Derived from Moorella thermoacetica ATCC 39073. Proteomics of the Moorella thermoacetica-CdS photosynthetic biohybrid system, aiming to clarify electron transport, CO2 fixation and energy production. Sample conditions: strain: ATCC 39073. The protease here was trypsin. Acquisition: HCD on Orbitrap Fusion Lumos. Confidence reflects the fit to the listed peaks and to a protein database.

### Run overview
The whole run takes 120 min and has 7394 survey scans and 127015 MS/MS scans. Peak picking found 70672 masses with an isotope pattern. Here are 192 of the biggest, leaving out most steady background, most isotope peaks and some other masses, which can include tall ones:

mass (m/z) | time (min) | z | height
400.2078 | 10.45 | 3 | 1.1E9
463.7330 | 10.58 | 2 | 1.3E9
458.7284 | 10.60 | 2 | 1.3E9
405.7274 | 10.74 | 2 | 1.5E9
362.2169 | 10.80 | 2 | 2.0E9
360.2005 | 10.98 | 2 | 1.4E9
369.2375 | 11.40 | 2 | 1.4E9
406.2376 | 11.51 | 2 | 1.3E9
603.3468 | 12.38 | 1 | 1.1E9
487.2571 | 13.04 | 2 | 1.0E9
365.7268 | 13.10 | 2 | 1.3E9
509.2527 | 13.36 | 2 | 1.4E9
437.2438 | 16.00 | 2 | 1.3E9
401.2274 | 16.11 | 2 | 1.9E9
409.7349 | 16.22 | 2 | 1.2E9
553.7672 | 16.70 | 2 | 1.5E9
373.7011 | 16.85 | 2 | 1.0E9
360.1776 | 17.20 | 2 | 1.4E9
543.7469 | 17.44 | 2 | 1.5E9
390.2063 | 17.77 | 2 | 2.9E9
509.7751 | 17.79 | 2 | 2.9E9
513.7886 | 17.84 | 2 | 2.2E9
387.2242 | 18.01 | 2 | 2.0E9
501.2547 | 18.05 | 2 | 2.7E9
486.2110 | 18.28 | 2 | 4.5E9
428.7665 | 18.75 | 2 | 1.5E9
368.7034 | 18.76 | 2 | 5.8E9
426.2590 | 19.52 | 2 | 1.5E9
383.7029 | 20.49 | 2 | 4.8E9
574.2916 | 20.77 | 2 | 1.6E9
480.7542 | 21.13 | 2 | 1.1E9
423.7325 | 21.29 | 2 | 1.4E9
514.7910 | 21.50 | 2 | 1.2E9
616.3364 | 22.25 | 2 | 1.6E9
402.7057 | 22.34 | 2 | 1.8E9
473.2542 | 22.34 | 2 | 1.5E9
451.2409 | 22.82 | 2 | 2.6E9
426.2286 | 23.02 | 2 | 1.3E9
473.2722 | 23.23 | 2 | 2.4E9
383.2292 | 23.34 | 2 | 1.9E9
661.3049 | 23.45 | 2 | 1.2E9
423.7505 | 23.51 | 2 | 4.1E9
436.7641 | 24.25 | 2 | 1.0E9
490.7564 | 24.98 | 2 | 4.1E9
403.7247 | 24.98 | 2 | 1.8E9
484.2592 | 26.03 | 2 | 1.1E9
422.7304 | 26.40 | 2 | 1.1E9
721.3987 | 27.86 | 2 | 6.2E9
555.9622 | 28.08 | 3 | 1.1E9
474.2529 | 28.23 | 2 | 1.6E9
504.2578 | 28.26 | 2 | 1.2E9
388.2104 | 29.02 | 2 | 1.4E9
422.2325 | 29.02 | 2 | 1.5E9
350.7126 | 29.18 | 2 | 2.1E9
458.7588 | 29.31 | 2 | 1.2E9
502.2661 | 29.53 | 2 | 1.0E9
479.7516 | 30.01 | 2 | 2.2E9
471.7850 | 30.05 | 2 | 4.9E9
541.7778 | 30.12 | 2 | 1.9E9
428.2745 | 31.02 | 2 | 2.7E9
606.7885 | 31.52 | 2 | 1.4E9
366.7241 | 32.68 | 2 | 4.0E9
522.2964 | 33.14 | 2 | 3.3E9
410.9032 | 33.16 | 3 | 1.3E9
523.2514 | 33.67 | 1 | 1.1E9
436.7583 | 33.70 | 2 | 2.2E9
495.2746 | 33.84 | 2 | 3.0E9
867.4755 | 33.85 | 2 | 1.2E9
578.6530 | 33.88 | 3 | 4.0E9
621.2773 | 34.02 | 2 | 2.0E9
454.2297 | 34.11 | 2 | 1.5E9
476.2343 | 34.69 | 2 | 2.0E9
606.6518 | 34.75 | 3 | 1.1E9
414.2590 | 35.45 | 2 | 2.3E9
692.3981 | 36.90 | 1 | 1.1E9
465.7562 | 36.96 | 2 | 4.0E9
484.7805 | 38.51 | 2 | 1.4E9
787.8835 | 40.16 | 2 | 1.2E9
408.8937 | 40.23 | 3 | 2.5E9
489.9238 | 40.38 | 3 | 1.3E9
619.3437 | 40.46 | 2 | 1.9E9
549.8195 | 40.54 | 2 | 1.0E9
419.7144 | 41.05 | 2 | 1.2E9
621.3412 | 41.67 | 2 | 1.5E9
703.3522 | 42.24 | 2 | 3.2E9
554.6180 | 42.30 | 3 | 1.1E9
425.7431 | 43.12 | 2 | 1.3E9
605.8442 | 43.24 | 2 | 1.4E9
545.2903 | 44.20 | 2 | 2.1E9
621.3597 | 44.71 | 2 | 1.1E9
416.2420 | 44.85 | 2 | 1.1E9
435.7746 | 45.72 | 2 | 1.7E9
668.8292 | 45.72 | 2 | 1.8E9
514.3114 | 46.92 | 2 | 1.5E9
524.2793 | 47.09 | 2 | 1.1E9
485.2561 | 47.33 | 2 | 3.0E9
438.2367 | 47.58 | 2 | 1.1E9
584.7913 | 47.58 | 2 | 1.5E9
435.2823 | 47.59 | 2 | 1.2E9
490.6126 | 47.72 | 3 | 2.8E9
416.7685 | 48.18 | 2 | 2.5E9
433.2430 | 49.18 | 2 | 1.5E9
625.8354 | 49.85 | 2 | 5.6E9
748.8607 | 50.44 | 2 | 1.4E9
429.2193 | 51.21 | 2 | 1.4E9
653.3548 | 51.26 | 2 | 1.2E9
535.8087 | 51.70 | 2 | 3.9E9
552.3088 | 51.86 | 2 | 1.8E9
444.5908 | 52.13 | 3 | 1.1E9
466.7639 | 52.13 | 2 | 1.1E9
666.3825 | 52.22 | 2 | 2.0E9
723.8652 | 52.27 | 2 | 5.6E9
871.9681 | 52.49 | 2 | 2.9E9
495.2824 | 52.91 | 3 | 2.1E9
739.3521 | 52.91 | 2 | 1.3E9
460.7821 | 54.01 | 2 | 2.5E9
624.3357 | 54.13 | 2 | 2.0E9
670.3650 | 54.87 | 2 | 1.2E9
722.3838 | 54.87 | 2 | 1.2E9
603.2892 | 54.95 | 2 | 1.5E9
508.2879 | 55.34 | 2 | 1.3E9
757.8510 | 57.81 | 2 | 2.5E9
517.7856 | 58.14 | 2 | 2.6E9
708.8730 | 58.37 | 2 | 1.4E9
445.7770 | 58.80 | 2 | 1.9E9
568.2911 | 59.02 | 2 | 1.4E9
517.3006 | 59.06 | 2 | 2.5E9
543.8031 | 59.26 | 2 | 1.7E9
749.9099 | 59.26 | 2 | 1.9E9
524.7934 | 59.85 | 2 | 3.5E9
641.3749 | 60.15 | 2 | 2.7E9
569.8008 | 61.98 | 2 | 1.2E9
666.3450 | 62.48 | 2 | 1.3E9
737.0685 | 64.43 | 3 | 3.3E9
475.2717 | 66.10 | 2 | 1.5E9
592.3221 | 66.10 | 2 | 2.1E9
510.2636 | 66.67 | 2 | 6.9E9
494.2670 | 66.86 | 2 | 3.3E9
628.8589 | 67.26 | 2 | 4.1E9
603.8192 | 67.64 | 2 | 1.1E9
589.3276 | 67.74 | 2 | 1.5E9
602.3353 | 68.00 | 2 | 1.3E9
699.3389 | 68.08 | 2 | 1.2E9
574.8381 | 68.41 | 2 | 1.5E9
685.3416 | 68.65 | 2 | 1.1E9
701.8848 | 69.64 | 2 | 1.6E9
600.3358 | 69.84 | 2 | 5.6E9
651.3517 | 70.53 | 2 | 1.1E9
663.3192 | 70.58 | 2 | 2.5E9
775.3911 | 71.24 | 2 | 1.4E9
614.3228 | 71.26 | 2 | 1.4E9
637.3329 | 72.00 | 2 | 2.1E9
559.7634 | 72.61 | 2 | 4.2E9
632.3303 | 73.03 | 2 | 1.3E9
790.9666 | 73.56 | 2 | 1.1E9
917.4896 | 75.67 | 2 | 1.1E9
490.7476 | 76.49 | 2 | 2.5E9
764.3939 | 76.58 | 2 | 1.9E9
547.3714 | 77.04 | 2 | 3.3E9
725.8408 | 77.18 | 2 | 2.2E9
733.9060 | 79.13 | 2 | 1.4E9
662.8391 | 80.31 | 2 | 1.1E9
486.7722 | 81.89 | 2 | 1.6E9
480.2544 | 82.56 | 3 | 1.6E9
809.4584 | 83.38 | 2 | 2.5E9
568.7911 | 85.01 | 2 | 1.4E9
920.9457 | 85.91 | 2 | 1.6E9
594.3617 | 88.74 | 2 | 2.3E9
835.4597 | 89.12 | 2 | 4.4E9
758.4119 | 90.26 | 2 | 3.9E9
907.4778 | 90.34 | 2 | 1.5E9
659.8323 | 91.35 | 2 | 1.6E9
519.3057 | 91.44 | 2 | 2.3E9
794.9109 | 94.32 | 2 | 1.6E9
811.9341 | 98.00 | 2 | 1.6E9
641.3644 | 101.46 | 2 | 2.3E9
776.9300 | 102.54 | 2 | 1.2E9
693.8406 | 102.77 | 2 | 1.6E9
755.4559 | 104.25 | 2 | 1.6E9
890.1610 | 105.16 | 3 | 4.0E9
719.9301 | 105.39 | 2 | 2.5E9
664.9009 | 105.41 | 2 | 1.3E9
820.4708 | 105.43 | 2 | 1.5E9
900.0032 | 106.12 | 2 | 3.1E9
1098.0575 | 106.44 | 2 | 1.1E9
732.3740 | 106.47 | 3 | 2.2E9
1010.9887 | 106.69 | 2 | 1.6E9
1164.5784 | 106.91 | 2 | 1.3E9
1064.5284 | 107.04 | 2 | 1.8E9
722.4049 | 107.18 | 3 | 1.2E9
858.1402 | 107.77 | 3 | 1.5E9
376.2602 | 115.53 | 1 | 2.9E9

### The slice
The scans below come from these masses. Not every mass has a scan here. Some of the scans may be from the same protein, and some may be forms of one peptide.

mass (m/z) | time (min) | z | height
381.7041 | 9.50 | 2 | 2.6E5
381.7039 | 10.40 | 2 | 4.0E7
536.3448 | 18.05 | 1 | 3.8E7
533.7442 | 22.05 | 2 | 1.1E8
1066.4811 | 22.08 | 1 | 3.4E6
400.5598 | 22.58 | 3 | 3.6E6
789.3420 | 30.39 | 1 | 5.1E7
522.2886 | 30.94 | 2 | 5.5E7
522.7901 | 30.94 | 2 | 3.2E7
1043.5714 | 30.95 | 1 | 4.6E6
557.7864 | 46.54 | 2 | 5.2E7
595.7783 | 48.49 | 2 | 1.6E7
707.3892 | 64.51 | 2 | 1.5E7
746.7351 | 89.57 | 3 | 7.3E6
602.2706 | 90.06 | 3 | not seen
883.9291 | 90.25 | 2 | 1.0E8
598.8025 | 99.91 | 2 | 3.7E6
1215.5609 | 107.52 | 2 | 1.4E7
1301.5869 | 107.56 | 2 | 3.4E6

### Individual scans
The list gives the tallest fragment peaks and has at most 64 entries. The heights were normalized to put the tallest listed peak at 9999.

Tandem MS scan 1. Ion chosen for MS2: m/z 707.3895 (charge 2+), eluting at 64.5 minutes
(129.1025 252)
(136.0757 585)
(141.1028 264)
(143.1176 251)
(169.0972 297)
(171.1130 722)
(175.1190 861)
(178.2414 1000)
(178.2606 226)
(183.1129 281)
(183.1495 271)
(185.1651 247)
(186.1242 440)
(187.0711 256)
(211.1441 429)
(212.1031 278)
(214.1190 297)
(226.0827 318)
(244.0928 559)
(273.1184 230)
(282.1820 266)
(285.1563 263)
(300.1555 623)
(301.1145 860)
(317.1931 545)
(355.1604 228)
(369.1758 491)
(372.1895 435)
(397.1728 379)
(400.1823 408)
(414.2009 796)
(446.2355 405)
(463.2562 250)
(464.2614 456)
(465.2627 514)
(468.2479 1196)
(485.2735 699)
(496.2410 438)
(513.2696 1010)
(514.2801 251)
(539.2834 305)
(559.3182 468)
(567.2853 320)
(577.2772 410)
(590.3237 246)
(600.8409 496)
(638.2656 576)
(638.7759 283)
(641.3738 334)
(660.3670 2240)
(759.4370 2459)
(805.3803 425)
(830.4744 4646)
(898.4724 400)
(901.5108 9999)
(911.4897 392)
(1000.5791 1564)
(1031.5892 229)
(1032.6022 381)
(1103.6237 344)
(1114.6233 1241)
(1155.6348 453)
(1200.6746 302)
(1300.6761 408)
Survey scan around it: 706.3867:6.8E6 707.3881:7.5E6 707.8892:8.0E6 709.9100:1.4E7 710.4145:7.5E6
Peak labels:
| m/z | ion |
|---|---|
| 175.1190 | y1 +R |
| 317.1931 | y3 +AA |
| 446.2355 | y4 +E |
| 559.3182 | y5 +L |
| 660.3670 | y6 +T |
| 759.4370 | y7 +V |
| 830.4744 | y8 +A |
| 901.5108 | y9 +A |
| 1000.5791 | y10 +V |
| 1114.6233 | y11 +N |
| 1300.6761 | y13 +GE |
| 171.1130 | b2 +LG |
| 300.1555 | b3 +E |
| 414.2009 | b4 +N |
| 513.2696 | b5 +V |
| 397.1728 | b4-NH3 |
| 496.2410 | b5-NH3 |
| 143.1176 | a2 |
| 485.2735 | a5 |
| 186.1242 | NV-CO internal |
| 187.0711 | GE internal |
| 214.1190 | NV internal |
| 226.0827 | EN-H2O internal |
| 244.0928 | EN internal |
| 285.1563 | NVA internal |
| 301.1145 | GEN internal |
| 400.1823 | GENV internal |
Leading candidate: LGENVAAVTLEAAR
Confidence in the match: confident

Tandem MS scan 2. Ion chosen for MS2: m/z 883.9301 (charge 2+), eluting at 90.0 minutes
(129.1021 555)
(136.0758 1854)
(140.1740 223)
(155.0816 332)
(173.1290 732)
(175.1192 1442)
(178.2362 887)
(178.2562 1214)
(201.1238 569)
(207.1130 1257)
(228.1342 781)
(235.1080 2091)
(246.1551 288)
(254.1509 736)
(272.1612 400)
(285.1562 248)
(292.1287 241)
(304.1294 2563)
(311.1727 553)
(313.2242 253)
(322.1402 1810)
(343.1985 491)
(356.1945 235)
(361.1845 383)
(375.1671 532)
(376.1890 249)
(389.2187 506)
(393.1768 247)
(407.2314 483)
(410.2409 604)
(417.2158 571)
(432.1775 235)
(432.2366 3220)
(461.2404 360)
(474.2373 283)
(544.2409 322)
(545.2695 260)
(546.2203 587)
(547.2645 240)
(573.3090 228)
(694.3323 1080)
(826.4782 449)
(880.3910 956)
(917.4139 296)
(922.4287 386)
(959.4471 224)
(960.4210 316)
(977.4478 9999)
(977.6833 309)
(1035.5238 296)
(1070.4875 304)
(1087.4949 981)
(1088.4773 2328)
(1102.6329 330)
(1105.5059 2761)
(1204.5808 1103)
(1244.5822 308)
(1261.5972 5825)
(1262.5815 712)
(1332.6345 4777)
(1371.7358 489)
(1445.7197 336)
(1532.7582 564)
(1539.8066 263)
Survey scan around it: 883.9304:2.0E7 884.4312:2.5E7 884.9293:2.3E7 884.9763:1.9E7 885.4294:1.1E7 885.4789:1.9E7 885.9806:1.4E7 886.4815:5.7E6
Peak labels:
| m/z | ion |
|---|---|
| 175.1192 | y1 +R |
| 246.1551 | y2 +A |
| 432.2366 | y3 +W |
| 547.2645 | y4 +D |
| 694.3323 | y5 +F |
| 880.3910 | y7 +GE |
| 977.4478 | y8 +P |
| 1105.5059 | y9 +Q |
| 1204.5808 | y10 +V |
| 1261.5972 | y11 +G |
| 1332.6345 | y12 +A |
| 1445.7197 | y13 +I |
| 1532.7582 | y14 +S |
| 235.1080 | b2 +YA |
| 322.1402 | b3 +S |
| 959.4471 | y8-H2O |
| 960.4210 | y8-NH3 |
| 1087.4949 | y9-H2O |
| 1088.4773 | y9-NH3 |
| 1244.5822 | y11-NH3 |
| 304.1294 | b3-H2O |
| 417.2158 | b4-H2O |
| 545.2695 | b6-H2O |
| 207.1130 | a2 |
| 155.0816 | PG internal |
| 173.1290 | SI-CO internal |
| 201.1238 | SI internal |
| 228.1342 | VQ internal |
| 254.1509 | ASI-H2O internal |
| 272.1612 | ASI internal |
| 285.1562 | GVQ internal |
| 343.1985 | ASIA internal |
| 356.1945 | AGVQ internal |
| 546.2203 | PGEFD internal |
| 136.0758 | imm(Y) |
Leading candidate: YASIAGVQPGEFDWAR
Confidence in the match: confident

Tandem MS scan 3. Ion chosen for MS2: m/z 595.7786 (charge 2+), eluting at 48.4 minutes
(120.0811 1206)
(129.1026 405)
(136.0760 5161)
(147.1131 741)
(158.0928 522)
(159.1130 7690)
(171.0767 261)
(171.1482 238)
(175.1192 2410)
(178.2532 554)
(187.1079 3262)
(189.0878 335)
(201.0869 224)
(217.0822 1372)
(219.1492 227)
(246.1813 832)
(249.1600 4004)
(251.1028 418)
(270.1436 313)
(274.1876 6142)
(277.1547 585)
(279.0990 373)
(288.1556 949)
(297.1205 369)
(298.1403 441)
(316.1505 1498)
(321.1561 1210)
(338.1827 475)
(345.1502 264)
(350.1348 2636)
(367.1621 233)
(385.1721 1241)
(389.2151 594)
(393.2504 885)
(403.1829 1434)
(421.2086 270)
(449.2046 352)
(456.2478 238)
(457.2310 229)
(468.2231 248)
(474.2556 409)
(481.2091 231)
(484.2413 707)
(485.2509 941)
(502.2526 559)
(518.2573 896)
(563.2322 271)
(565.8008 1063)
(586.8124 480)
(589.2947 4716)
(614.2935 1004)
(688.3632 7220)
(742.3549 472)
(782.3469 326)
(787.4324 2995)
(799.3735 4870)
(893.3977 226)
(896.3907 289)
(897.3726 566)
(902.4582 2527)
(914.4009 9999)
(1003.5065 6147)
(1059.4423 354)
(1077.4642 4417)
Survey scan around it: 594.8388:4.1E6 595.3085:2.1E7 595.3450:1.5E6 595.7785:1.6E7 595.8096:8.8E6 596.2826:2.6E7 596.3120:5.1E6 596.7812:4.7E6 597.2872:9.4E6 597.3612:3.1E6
Peak labels:
| m/z | ion |
|---|---|
| 175.1192 | y1 +R |
| 338.1827 | y2 +Y |
| 485.2509 | y3 +F |
| 614.2935 | y4 +E |
| 742.3549 | y5 +Q |
| 799.3735 | y6 +G |
| 914.4009 | y7 +D |
| 1077.4642 | y8 +Y |
| 277.1547 | b2 +IY |
| 449.2046 | b4 +DG |
| 158.0928 | y1-NH3 |
| 321.1561 | y2-NH3 |
| 468.2231 | y3-NH3 |
| 782.3469 | y6-NH3 |
| 896.3907 | y7-H2O |
| 897.3726 | y7-NH3 |
| 249.1600 | a2 |
| 421.2086 | a4 |
| 120.0811 | imm(F) |
| 136.0760 | imm(Y) |
Leading candidate: IYDGQEFYR
Confidence in the match: confident

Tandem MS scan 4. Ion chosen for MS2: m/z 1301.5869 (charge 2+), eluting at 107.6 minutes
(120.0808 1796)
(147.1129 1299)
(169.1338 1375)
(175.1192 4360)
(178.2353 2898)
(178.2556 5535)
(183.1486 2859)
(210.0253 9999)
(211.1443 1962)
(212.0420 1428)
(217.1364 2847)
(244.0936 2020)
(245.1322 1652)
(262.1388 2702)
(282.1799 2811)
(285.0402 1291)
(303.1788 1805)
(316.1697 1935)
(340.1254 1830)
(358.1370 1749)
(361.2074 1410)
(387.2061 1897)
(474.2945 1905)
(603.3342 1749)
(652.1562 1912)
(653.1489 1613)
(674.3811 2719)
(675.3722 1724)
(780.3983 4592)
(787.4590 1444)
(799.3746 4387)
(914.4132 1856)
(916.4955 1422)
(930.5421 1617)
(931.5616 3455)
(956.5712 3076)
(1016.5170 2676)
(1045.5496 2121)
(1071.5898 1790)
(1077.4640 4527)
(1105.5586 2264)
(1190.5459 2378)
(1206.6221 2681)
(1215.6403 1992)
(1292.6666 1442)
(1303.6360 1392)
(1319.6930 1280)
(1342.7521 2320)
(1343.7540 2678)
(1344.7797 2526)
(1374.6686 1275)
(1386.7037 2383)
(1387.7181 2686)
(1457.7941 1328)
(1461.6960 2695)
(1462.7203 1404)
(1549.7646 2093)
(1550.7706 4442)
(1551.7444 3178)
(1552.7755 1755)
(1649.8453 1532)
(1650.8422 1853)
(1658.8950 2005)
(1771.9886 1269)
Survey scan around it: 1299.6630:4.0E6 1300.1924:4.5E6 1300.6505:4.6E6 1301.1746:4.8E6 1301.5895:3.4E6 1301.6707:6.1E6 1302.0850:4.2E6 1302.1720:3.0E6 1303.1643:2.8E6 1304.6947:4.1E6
Relative to scan 3, the neutral mass is about 1411.62 Da heavier. Recurring here: that scan's y1, y6 and y8.
Peak labels:
| m/z | ion |
|---|---|
| 175.1192 | y1 +R |
| 799.3746 | y6 |
| 1077.4640 | y8 +YD |
| 1190.5459 | y9 +I |
| 1303.6360 | y10 +L |
| 1374.6686 | y11 +A |
| 1461.6960 | y12 +S |
| 120.0808 | imm(F) |
Leading candidate: ESFSAFDNGWSALIYDGQEFYR
Confidence in the match: probable

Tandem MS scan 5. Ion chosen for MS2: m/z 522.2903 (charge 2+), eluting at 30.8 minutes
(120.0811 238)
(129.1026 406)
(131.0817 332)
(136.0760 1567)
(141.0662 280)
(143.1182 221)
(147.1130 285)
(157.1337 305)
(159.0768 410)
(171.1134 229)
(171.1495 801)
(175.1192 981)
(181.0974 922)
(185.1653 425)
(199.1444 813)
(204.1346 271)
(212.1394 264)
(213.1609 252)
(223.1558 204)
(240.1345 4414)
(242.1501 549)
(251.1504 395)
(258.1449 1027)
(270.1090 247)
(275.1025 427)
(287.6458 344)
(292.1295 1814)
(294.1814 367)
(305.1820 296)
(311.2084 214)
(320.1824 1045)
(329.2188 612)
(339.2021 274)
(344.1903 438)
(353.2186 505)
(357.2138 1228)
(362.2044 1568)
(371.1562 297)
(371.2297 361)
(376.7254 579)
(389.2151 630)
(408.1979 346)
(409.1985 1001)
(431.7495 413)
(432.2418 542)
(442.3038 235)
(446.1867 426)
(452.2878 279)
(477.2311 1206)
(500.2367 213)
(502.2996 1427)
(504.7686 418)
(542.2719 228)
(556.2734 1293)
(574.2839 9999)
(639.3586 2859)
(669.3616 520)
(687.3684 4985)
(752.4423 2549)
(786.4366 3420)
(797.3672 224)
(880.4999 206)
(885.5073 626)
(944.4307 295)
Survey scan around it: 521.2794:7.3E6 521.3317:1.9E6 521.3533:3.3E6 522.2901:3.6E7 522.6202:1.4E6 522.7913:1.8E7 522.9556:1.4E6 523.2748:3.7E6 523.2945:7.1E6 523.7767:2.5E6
Peak labels:
| m/z | ion |
|---|---|
| 175.1192 | y1 +R |
| 389.2151 | y3 +VD |
| 502.2996 | y4 +I |
| 639.3586 | y5 +H |
| 320.1824 | y5(2+) |
| 752.4423 | y6 +I |
| 376.7254 | y6(2+) |
| 880.4999 | y7 +Q |
| 292.1295 | b2 +YQ |
| 542.2719 | b4 +IH |
| 431.7495 | y7-H2O(2+) |
| 432.2418 | y7-NH3(2+) |
| 275.1025 | b2-NH3 |
| 136.0760 | imm(Y) |
Leading candidate: YQIHIVDR
Confidence in the match: probable

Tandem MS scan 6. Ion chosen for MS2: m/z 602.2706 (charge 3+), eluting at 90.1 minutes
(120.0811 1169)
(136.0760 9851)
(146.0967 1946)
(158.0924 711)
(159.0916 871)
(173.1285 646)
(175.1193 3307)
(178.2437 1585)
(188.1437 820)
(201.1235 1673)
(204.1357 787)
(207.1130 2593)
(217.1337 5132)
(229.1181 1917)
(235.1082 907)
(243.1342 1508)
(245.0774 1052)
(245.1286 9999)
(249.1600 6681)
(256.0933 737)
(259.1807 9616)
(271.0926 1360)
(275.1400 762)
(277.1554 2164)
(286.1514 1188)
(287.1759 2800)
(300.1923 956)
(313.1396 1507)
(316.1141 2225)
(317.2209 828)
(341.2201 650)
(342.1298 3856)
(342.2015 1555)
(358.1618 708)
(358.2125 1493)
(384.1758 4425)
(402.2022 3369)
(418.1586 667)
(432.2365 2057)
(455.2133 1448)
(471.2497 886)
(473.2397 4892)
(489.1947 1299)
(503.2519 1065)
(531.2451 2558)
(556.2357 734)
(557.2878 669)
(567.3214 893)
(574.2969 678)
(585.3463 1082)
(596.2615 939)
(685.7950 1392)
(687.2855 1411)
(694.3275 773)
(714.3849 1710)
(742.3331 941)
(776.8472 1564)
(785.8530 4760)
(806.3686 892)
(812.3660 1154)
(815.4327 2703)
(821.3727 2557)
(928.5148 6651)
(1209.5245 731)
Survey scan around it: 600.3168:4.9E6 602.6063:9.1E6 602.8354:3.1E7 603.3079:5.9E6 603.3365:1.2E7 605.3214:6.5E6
Peak labels:
| m/z | ion |
|---|---|
| 175.1193 | y1 +R |
| 432.2365 | y3 +WA |
| 694.3275 | y5 +FD |
| 685.7950 | y12(2+) |
| 742.3331 | y13(2+) +I |
| 785.8530 | y14(2+) +S |
| 821.3727 | y15(2+) +A |
| 235.1082 | b2 +YA |
| 158.0924 | y1-NH3 |
| 776.8472 | y14-H2O(2+) |
| 812.3660 | y15-H2O(2+) |
| 207.1130 | a2 |
| 341.2201 | IAGV internal |
| 120.0811 | imm(F) |
| 136.0760 | imm(Y) |
| 159.0916 | imm(W) |
Leading candidate: YASIAGVQPGEFDWAR with a calcium ion in place of two protons (+37.947 Da); the site is not settled
Confidence in the match: possible

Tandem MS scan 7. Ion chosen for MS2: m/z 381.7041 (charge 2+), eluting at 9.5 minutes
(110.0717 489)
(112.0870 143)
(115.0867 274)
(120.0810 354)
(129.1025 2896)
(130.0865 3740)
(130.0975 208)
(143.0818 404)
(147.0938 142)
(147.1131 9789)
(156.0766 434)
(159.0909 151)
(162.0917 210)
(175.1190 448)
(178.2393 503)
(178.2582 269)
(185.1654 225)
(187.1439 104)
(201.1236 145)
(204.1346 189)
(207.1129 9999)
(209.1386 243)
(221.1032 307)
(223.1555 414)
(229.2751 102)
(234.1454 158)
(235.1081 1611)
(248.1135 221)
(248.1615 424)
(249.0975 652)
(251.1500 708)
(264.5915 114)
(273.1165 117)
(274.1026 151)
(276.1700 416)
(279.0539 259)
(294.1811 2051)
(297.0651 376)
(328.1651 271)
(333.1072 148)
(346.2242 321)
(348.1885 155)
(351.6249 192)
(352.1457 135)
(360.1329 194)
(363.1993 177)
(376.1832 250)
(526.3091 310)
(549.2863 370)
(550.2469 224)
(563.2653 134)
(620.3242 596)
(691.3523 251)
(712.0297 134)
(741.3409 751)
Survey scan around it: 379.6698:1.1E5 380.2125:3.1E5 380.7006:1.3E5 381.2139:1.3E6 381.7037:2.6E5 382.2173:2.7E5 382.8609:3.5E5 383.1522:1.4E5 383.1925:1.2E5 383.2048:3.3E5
Peak labels:
| m/z | ion |
|---|---|
| 147.1131 | y1 +K |
| 248.1615 | y2 +T |
| 549.2863 | y5 +SDV |
| 620.3242 | y6 +A |
| 691.3523 | y7 +A |
| 143.0818 | b2 +AA |
| 129.1025 | y1-H2O |
| 130.0865 | y1-NH3 |
| 115.0867 | a2 |
| 274.1026 | ASD internal |
Leading candidate: AAASDVTK
Confidence in the match: probable

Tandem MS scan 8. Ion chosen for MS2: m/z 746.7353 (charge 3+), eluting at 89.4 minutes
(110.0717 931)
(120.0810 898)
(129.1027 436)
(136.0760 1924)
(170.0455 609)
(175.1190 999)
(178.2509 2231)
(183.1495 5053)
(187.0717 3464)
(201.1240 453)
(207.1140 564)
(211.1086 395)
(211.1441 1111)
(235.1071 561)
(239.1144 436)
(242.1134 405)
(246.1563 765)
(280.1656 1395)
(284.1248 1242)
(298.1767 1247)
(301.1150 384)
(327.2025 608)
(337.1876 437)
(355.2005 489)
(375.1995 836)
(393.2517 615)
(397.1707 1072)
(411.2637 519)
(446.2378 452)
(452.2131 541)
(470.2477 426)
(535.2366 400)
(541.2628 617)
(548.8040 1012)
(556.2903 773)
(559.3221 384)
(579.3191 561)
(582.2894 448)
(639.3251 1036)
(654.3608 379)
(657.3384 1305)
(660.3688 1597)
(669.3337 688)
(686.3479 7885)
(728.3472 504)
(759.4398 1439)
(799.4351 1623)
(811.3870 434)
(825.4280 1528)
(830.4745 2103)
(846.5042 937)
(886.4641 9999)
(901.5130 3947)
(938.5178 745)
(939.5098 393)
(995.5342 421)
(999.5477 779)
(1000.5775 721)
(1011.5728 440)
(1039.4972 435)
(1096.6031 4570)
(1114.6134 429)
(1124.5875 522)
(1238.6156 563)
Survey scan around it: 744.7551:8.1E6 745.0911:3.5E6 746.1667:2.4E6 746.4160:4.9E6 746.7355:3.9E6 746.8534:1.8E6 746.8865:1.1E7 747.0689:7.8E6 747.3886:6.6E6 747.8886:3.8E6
Compared with scan 1, the neutral mass is about 824.42 Da heavier. Shared peaks include scan 1's y4, y5, y6, y7, y8, y9, y10 and y11. Shifted by that mass: scan 1's b2 to 995.5342 (b10 here), b3 to 1124.5875 (b11 here), b4 to 1238.6156 (b12 here).
Peak labels:
| m/z | ion |
|---|---|
| 175.1190 | y1 +R |
| 246.1563 | y2 +A |
| 446.2378 | y4 +EA |
| 559.3221 | y5 +L |
| 280.1656 | y5(2+) |
| 660.3688 | y6 +T |
| 759.4398 | y7 +V |
| 830.4745 | y8 +A |
| 901.5130 | y9 +A |
| 1000.5775 | y10 +V |
| 1114.6134 | y11 +N |
| 556.2903 | b5 |
| 657.3384 | b6 +T |
| 825.4280 | b8 +PA |
| 938.5178 | b9 +L |
| 995.5342 | b10 +G |
| 1124.5875 | b11 +E |
| 1238.6156 | b12 +N |
| 1096.6031 | y11-H2O |
| 548.8040 | y11-H2O(2+) |
| 639.3251 | b6-H2O |
| 301.1150 | GEN internal |
| 582.2894 | PALGEN internal |
| 110.0717 | imm(H) |
| 120.0810 | imm(F) |
Leading candidate: HFTGITPALGENVAAVTLEAAR
Confidence in the match: confident

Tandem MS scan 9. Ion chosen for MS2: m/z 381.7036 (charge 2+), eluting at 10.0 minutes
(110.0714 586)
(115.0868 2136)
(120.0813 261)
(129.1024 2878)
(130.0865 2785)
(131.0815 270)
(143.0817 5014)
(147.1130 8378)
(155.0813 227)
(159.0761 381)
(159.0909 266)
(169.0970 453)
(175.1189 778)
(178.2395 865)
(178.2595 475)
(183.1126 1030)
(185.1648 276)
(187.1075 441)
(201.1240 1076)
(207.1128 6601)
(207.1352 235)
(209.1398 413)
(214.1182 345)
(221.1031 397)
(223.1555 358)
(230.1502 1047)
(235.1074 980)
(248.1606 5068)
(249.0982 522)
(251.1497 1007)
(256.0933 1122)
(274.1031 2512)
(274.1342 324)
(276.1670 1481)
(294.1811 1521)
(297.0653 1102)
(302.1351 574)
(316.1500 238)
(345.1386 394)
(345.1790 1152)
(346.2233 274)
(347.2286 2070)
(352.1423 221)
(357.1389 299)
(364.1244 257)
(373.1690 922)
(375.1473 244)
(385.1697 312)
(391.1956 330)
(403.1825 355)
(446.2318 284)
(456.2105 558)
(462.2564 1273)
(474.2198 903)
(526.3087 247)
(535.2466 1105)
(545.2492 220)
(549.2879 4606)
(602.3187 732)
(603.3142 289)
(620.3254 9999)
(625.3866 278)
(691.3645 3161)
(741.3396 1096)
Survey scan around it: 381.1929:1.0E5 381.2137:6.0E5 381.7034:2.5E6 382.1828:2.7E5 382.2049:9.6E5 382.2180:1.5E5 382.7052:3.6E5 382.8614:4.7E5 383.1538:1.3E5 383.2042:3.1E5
Same precursor as scan 7 and at about the same time. Shared peaks include that scan's b2, y1, y2, y5, y6 and y7.
Peak labels:
| m/z | ion |
|---|---|
| 147.1130 | y1 +K |
| 248.1606 | y2 +T |
| 347.2286 | y3 +V |
| 462.2564 | y4 +D |
| 549.2879 | y5 +S |
| 620.3254 | y6 +A |
| 691.3645 | y7 +A |
| 143.0817 | b2 +AA |
| 214.1182 | b3 +A |
| 129.1024 | y1-H2O |
| 130.0865 | y1-NH3 |
| 230.1502 | y2-H2O |
| 602.3187 | y6-H2O |
| 115.0868 | a2 |
| 131.0815 | AS-CO internal |
| 159.0761 | AS internal |
| 183.1126 | VT-H2O internal |
| 201.1240 | VT internal |
| 256.0933 | ASD-H2O internal |
| 274.1031 | ASD internal |
| 302.1351 | SDV internal |
| 316.1500 | DVT internal |
| 345.1386 | AASD internal |
| 373.1690 | ASDV internal |
| 403.1825 | SDVT internal |
Leading candidate: AAASDVTK
Confidence in the match: confident

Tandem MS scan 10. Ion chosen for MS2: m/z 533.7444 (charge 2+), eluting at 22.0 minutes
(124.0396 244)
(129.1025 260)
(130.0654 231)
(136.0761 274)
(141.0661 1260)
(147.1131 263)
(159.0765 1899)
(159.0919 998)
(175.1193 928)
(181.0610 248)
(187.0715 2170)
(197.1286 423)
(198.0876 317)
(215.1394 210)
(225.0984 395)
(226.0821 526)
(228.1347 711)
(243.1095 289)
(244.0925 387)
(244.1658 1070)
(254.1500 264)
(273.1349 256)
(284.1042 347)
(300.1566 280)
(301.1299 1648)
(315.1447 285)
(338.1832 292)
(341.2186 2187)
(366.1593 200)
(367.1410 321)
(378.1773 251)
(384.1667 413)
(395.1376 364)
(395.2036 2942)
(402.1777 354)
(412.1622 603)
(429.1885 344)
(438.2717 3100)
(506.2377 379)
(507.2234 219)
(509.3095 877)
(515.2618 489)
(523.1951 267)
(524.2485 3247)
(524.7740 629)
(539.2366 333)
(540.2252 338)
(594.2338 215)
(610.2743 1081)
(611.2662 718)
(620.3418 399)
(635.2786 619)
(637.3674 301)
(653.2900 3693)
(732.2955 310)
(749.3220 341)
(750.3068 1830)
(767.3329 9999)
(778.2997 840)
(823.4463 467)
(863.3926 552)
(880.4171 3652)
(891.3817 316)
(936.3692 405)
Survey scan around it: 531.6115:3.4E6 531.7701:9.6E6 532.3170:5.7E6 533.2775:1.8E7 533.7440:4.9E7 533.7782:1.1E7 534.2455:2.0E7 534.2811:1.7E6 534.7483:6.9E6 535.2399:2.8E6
Peak labels:
| m/z | ion |
|---|---|
| 175.1193 | y1 +R |
| 338.1832 | y2 +Y |
| 395.2036 | y3 +G |
| 524.2485 | y4 +E |
| 653.2900 | y5 +E |
| 767.3329 | y6 +N |
| 384.1667 | y6(2+) |
| 880.4171 | y7 +I |
| 187.0715 | b2 +GE |
| 300.1566 | b3 +I |
| 378.1773 | y3-NH3 |
| 506.2377 | y4-H2O |
| 507.2234 | y4-NH3 |
| 635.2786 | y5-H2O |
| 749.3220 | y6-H2O |
| 750.3068 | y6-NH3 |
| 863.3926 | y7-NH3 |
| 159.0765 | a2 |
| 226.0821 | NE-H2O internal |
| 228.1347 | IN internal |
| 244.0925 | NE internal |
| 136.0761 | imm(Y) |
Leading candidate: GEINEEGYR
Confidence in the match: confident
Looks chimeric with: QNWQAPPPK (2+, m/z 533.28): y1 147.1131, b2 243.1095, y2 244.1658, y3 341.2186, b3 429.1885, y4 438.2717, y5 509.3095, y6 637.3674, y7 823.4463

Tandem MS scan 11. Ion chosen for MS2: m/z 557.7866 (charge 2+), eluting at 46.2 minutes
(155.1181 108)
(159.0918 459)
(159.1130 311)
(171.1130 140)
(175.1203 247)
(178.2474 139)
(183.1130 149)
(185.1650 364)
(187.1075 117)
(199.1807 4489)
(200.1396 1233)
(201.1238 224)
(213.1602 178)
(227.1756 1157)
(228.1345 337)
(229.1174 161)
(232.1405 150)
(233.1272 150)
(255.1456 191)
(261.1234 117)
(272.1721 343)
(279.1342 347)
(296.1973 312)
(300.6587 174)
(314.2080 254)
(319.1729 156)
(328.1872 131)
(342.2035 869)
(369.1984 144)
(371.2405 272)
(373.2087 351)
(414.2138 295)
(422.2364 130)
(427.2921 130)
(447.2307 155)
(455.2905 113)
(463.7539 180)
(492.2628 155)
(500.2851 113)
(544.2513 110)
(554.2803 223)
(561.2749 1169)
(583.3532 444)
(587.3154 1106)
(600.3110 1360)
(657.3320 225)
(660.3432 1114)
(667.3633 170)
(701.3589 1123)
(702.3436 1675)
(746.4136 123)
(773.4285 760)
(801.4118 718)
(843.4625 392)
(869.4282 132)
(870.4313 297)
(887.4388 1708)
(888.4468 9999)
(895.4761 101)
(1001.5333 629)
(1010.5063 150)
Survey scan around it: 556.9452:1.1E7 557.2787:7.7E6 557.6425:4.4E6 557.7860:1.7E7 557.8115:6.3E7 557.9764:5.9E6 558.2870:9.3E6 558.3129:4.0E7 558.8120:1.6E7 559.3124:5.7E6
Peak labels:
| m/z | ion |
|---|---|
| 175.1203 | y1 +R |
| 600.3110 | y5 |
| 300.6587 | y5(2+) |
| 701.3589 | y6 +T |
| 887.4388 | y7 +W |
| 228.1345 | b2 +NL |
| 414.2138 | b3 +W |
| 200.1396 | a2 |
| 159.0918 | imm(W) |
Leading candidate: NLWTPEQAR
Confidence in the match: confident
Looks chimeric with: LIDLVNQSGR (2+, m/z 557.82): b2 227.1756, y2 232.1405, y3 319.1729, b3 342.2035, y4 447.2307, b4 455.2905, y5 561.2749, y6 660.3432, y7 773.4285, y9 1001.5333

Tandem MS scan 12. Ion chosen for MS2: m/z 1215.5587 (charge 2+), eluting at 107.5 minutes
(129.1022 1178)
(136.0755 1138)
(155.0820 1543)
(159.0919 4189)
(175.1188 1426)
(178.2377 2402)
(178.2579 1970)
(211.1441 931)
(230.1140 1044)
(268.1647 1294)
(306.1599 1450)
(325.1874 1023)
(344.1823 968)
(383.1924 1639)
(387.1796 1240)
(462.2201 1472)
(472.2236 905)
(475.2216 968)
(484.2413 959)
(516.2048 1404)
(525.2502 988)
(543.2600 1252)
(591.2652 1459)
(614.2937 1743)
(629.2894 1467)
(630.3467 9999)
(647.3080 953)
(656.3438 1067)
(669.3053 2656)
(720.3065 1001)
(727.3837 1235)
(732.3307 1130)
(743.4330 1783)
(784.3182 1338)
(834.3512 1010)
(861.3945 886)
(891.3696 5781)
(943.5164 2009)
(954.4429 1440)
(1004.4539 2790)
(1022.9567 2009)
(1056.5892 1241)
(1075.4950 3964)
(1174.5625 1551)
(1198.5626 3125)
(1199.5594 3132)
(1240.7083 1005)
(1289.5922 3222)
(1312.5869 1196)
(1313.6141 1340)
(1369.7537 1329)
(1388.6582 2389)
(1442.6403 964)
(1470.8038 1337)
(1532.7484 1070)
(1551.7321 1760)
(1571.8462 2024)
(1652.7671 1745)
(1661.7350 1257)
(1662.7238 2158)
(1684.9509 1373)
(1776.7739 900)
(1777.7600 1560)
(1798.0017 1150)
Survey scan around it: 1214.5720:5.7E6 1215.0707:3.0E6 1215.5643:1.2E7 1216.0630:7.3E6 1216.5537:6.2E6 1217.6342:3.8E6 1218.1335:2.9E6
Peak labels:
| m/z | ion |
|---|---|
| 462.2201 | y4 |
| 591.2652 | y5 +E |
| 720.3065 | y6 +E |
| 834.3512 | y7 +N |
| 891.3696 | y8 +G |
| 1004.4539 | y9 +I |
| 1075.4950 | y10 +A |
| 1174.5625 | y11 +V |
| 1289.5922 | y12 +D |
| 1388.6582 | y13 +V |
| 1551.7321 | y14 +Y |
| 1652.7671 | y15 +T |
| 647.3080 | b6 |
| 129.1022 | y1-H2O |
| 155.0820 | b2-H2O |
| 861.3945 | b8-H2O |
| 344.1823 | TEL internal |
| 475.2216 | MTEL internal |
| 136.0755 | imm(Y) |
Leading candidate: ATMTELMTYVDVAIGNEEDAEK
Confidence in the match: confident

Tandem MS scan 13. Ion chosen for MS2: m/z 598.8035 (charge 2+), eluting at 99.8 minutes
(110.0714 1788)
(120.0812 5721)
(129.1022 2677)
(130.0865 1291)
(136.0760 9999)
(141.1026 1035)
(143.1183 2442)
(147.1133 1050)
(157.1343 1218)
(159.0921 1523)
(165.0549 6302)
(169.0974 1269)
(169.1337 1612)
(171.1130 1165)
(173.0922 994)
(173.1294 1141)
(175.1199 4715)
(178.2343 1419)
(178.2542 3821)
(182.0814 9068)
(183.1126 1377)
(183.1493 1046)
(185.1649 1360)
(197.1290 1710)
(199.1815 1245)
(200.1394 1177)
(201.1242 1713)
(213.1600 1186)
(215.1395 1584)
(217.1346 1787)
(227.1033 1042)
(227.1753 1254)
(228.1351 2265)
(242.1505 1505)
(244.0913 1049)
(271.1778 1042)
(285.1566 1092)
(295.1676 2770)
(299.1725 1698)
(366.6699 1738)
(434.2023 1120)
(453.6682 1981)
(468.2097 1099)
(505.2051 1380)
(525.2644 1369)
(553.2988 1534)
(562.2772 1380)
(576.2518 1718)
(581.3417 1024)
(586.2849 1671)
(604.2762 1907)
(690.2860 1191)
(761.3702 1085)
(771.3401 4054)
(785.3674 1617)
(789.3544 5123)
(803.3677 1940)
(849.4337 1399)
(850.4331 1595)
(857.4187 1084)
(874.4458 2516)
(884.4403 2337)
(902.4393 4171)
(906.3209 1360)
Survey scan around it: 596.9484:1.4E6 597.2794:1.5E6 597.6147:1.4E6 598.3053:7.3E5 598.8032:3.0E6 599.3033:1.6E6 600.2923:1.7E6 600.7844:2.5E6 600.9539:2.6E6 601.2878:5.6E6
Peak labels:
| m/z | ion |
|---|---|
| 182.0814 | y1 +Y |
| 295.1676 | y2 +I |
| 604.2762 | b7 |
| 789.3544 | b10 +AGG |
| 902.4393 | b11 +L |
| 771.3401 | b10-H2O |
| 129.1022 | a2 |
| 874.4458 | a11 |
| 228.1351 | GGL internal |
| 244.0913 | GDA internal |
| 299.1725 | AGGL internal |
| 120.0812 | imm(F) |
| 136.0760 | imm(Y) |
Leading candidate: VGGGDAFAGGLIY
Confidence in the match: likely

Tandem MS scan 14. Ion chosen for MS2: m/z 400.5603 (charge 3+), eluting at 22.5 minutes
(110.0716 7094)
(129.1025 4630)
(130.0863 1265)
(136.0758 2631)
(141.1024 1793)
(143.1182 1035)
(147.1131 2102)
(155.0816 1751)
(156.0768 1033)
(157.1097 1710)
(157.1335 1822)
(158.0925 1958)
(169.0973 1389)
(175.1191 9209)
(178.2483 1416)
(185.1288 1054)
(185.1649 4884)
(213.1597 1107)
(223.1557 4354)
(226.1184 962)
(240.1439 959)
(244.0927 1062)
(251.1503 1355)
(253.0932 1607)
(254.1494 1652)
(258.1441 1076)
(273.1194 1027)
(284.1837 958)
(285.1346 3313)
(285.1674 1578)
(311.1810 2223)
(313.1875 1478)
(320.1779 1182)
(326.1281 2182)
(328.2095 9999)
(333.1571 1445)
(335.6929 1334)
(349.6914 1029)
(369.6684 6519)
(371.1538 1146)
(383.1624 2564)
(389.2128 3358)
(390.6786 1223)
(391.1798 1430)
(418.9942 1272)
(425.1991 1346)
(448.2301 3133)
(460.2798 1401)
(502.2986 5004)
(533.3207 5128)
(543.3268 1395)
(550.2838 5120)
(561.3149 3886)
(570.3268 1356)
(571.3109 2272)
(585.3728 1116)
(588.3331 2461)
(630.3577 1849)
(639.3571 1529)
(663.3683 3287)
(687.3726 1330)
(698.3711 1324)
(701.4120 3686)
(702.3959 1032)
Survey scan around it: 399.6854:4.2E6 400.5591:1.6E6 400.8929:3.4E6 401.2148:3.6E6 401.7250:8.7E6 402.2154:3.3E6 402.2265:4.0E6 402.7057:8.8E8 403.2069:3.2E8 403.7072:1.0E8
Compared with scan 5, this peptide measures about 156.09 Da heavier. Shared peaks include that scan's y1, y3, y4 and y5. Shifted by that mass: that scan's b2 to 448.2301 (b3 here), b4 to 698.3711 (b5 here).
Peak labels:
| m/z | ion |
|---|---|
| 175.1191 | y1 +R |
| 389.2128 | y3 +VD |
| 502.2986 | y4 +I |
| 639.3571 | y5 +H |
| 448.2301 | b3 +RYQ |
| 561.3149 | b4 +I |
| 698.3711 | b5 +H |
| 349.6914 | b5(2+) |
| 157.1097 | y1-H2O |
| 158.0925 | y1-NH3 |
| 273.1194 | y2-NH3 |
| 311.1810 | y5-H2O(2+) |
| 533.3207 | a4 |
| 110.0716 | imm(H) |
| 136.0758 | imm(Y) |
Leading candidate: RYQIHIVDR
Confidence in the match: confident

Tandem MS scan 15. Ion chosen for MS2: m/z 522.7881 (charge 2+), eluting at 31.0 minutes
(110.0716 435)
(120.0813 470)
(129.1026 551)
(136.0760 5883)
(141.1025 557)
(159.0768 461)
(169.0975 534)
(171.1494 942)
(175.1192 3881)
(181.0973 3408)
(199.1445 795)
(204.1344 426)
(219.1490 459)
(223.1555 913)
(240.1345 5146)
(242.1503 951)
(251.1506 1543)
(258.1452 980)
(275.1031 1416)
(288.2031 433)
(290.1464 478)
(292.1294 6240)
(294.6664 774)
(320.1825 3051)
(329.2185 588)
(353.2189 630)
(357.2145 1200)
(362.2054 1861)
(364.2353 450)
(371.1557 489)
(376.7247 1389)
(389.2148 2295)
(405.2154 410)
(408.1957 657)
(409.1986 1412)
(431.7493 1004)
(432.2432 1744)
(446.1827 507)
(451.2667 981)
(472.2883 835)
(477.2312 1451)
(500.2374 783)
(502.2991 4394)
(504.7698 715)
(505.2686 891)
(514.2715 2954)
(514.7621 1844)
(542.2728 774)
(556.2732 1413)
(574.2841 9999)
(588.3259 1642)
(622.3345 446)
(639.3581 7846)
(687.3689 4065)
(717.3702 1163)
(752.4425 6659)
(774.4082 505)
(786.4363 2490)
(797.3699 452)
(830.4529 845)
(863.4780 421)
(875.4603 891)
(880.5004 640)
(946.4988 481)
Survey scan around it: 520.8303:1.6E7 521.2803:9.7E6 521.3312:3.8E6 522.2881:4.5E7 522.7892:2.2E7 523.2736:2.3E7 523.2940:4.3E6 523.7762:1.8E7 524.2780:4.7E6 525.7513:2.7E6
Peak labels:
| m/z | ion |
|---|---|
| 175.1192 | y1 +R |
| 290.1464 | y2 +D |
| 389.2148 | y3 +V |
| 502.2991 | y4 +I |
| 639.3581 | y5 +H |
| 320.1825 | y5(2+) |
| 752.4425 | y6 +I |
| 376.7247 | y6(2+) |
| 880.5004 | y7 +Q |
| 292.1294 | b2 +YQ |
| 405.2154 | b3 +I |
| 542.2728 | b4 +H |
| 622.3345 | y5-NH3 |
| 863.4780 | y7-NH3 |
| 431.7493 | y7-H2O(2+) |
| 432.2432 | y7-NH3(2+) |
| 275.1031 | b2-NH3 |
| 223.1555 | IH-CO internal |
| 242.1503 | QI internal |
| 251.1506 | IH internal |
| 364.2353 | IHI internal |
| 110.0716 | imm(H) |
| 136.0760 | imm(Y) |
Leading candidate: YQIHIVDR with an M+1 precursor
Confidence in the match: confident

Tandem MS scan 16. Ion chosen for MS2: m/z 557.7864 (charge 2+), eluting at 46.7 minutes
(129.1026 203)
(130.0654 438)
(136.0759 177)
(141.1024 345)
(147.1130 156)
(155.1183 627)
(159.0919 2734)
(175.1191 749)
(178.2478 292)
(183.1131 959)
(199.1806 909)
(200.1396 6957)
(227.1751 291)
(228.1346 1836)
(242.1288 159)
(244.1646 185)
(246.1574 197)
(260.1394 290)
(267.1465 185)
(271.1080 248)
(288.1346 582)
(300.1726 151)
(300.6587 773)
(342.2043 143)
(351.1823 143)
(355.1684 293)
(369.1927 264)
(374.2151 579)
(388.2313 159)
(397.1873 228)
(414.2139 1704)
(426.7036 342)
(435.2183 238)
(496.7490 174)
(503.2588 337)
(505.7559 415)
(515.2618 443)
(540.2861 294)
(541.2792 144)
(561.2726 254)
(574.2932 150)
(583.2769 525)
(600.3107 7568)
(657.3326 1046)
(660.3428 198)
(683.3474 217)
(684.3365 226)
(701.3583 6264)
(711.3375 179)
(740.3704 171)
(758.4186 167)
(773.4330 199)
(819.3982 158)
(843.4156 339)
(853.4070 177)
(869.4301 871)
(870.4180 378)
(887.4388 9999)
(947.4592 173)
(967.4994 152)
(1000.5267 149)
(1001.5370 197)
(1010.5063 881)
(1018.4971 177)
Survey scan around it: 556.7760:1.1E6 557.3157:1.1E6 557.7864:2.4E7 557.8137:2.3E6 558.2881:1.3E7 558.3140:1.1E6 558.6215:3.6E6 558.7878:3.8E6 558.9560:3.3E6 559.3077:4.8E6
Same precursor as scan 11 and at about the same time. The peaks in common include that scan's b2, b3, y1, y5, y5(2+), y6 and y7.
Peak labels:
| m/z | ion |
|---|---|
| 175.1191 | y1 +R |
| 246.1574 | y2 +A |
| 374.2151 | y3 +Q |
| 503.2588 | y4 +E |
| 600.3107 | y5 +P |
| 300.6587 | y5(2+) |
| 701.3583 | y6 +T |
| 351.1823 | y6(2+) |
| 887.4388 | y7 +W |
| 1000.5267 | y8 +L |
| 228.1346 | b2 +NL |
| 414.2139 | b3 +W |
| 515.2618 | b4 +T |
| 683.3474 | y6-H2O |
| 684.3365 | y6-NH3 |
| 870.4180 | y7-NH3 |
| 435.2183 | y7-H2O(2+) |
| 397.1873 | b3-NH3 |
| 200.1396 | a2 |
| 260.1394 | WT-CO internal |
| 288.1346 | WT internal |
| 300.1726 | LW internal |
| 159.0919 | imm(W) |
Leading candidate: NLWTPEQAR
Confidence in the match: confident

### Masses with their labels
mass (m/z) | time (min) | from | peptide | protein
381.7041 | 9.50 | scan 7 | AAASDVTK | PfkB (Q2RLD9)
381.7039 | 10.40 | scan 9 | AAASDVTK | PfkB (Q2RLD9)
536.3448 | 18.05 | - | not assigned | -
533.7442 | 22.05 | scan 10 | GEINEEGYR | PfkB (Q2RLD9)
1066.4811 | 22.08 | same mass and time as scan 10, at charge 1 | GEINEEGYR | PfkB (Q2RLD9)
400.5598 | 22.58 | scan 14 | RYQIHIVDR | PfkB (Q2RLD9)
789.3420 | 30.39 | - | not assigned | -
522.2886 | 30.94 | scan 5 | YQIHIVDR | PfkB (Q2RLD9)
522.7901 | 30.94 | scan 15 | YQIHIVDR with an M+1 precursor | PfkB (Q2RLD9)
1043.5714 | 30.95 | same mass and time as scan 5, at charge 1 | YQIHIVDR | PfkB (Q2RLD9)
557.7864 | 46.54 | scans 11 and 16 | NLWTPEQAR | PfkB (Q2RLD9)
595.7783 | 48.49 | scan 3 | IYDGQEFYR | PfkB (Q2RLD9)
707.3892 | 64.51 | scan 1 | LGENVAAVTLEAAR | PfkB (Q2RLD9)
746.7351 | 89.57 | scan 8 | HFTGITPALGENVAAVTLEAAR | PfkB (Q2RLD9)
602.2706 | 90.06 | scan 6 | YASIAGVQPGEFDWAR, carrying a calcium ion in place of two protons (+37.947 Da) at an undetermined site (only a guess) | PfkB (Q2RLD9), if the peptide is right
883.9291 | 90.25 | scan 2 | YASIAGVQPGEFDWAR | PfkB (Q2RLD9)
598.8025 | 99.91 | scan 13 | VGGGDAFAGGLIY (uncertain) | PfkB (Q2RLD9), if the peptide is right
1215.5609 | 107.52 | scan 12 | ATMTELMTYVDVAIGNEEDAEK | PfkB (Q2RLD9)
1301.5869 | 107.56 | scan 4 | ESFSAFDNGWSALIYDGQEFYR | PfkB (Q2RLD9)

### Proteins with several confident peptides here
- Scans 1, 2, 3, 4, 5, 7, 8, 9, 10, 11, 12, 14, 15 and 16: 11 peptides of PfkB (Moth_0419, Q2RLD9). These scans cover residues 108-123, 132-153, 171-201, 207-223, 244-265 and 268-276 of its 340 residues. Scans 6 and 13 may belong here too.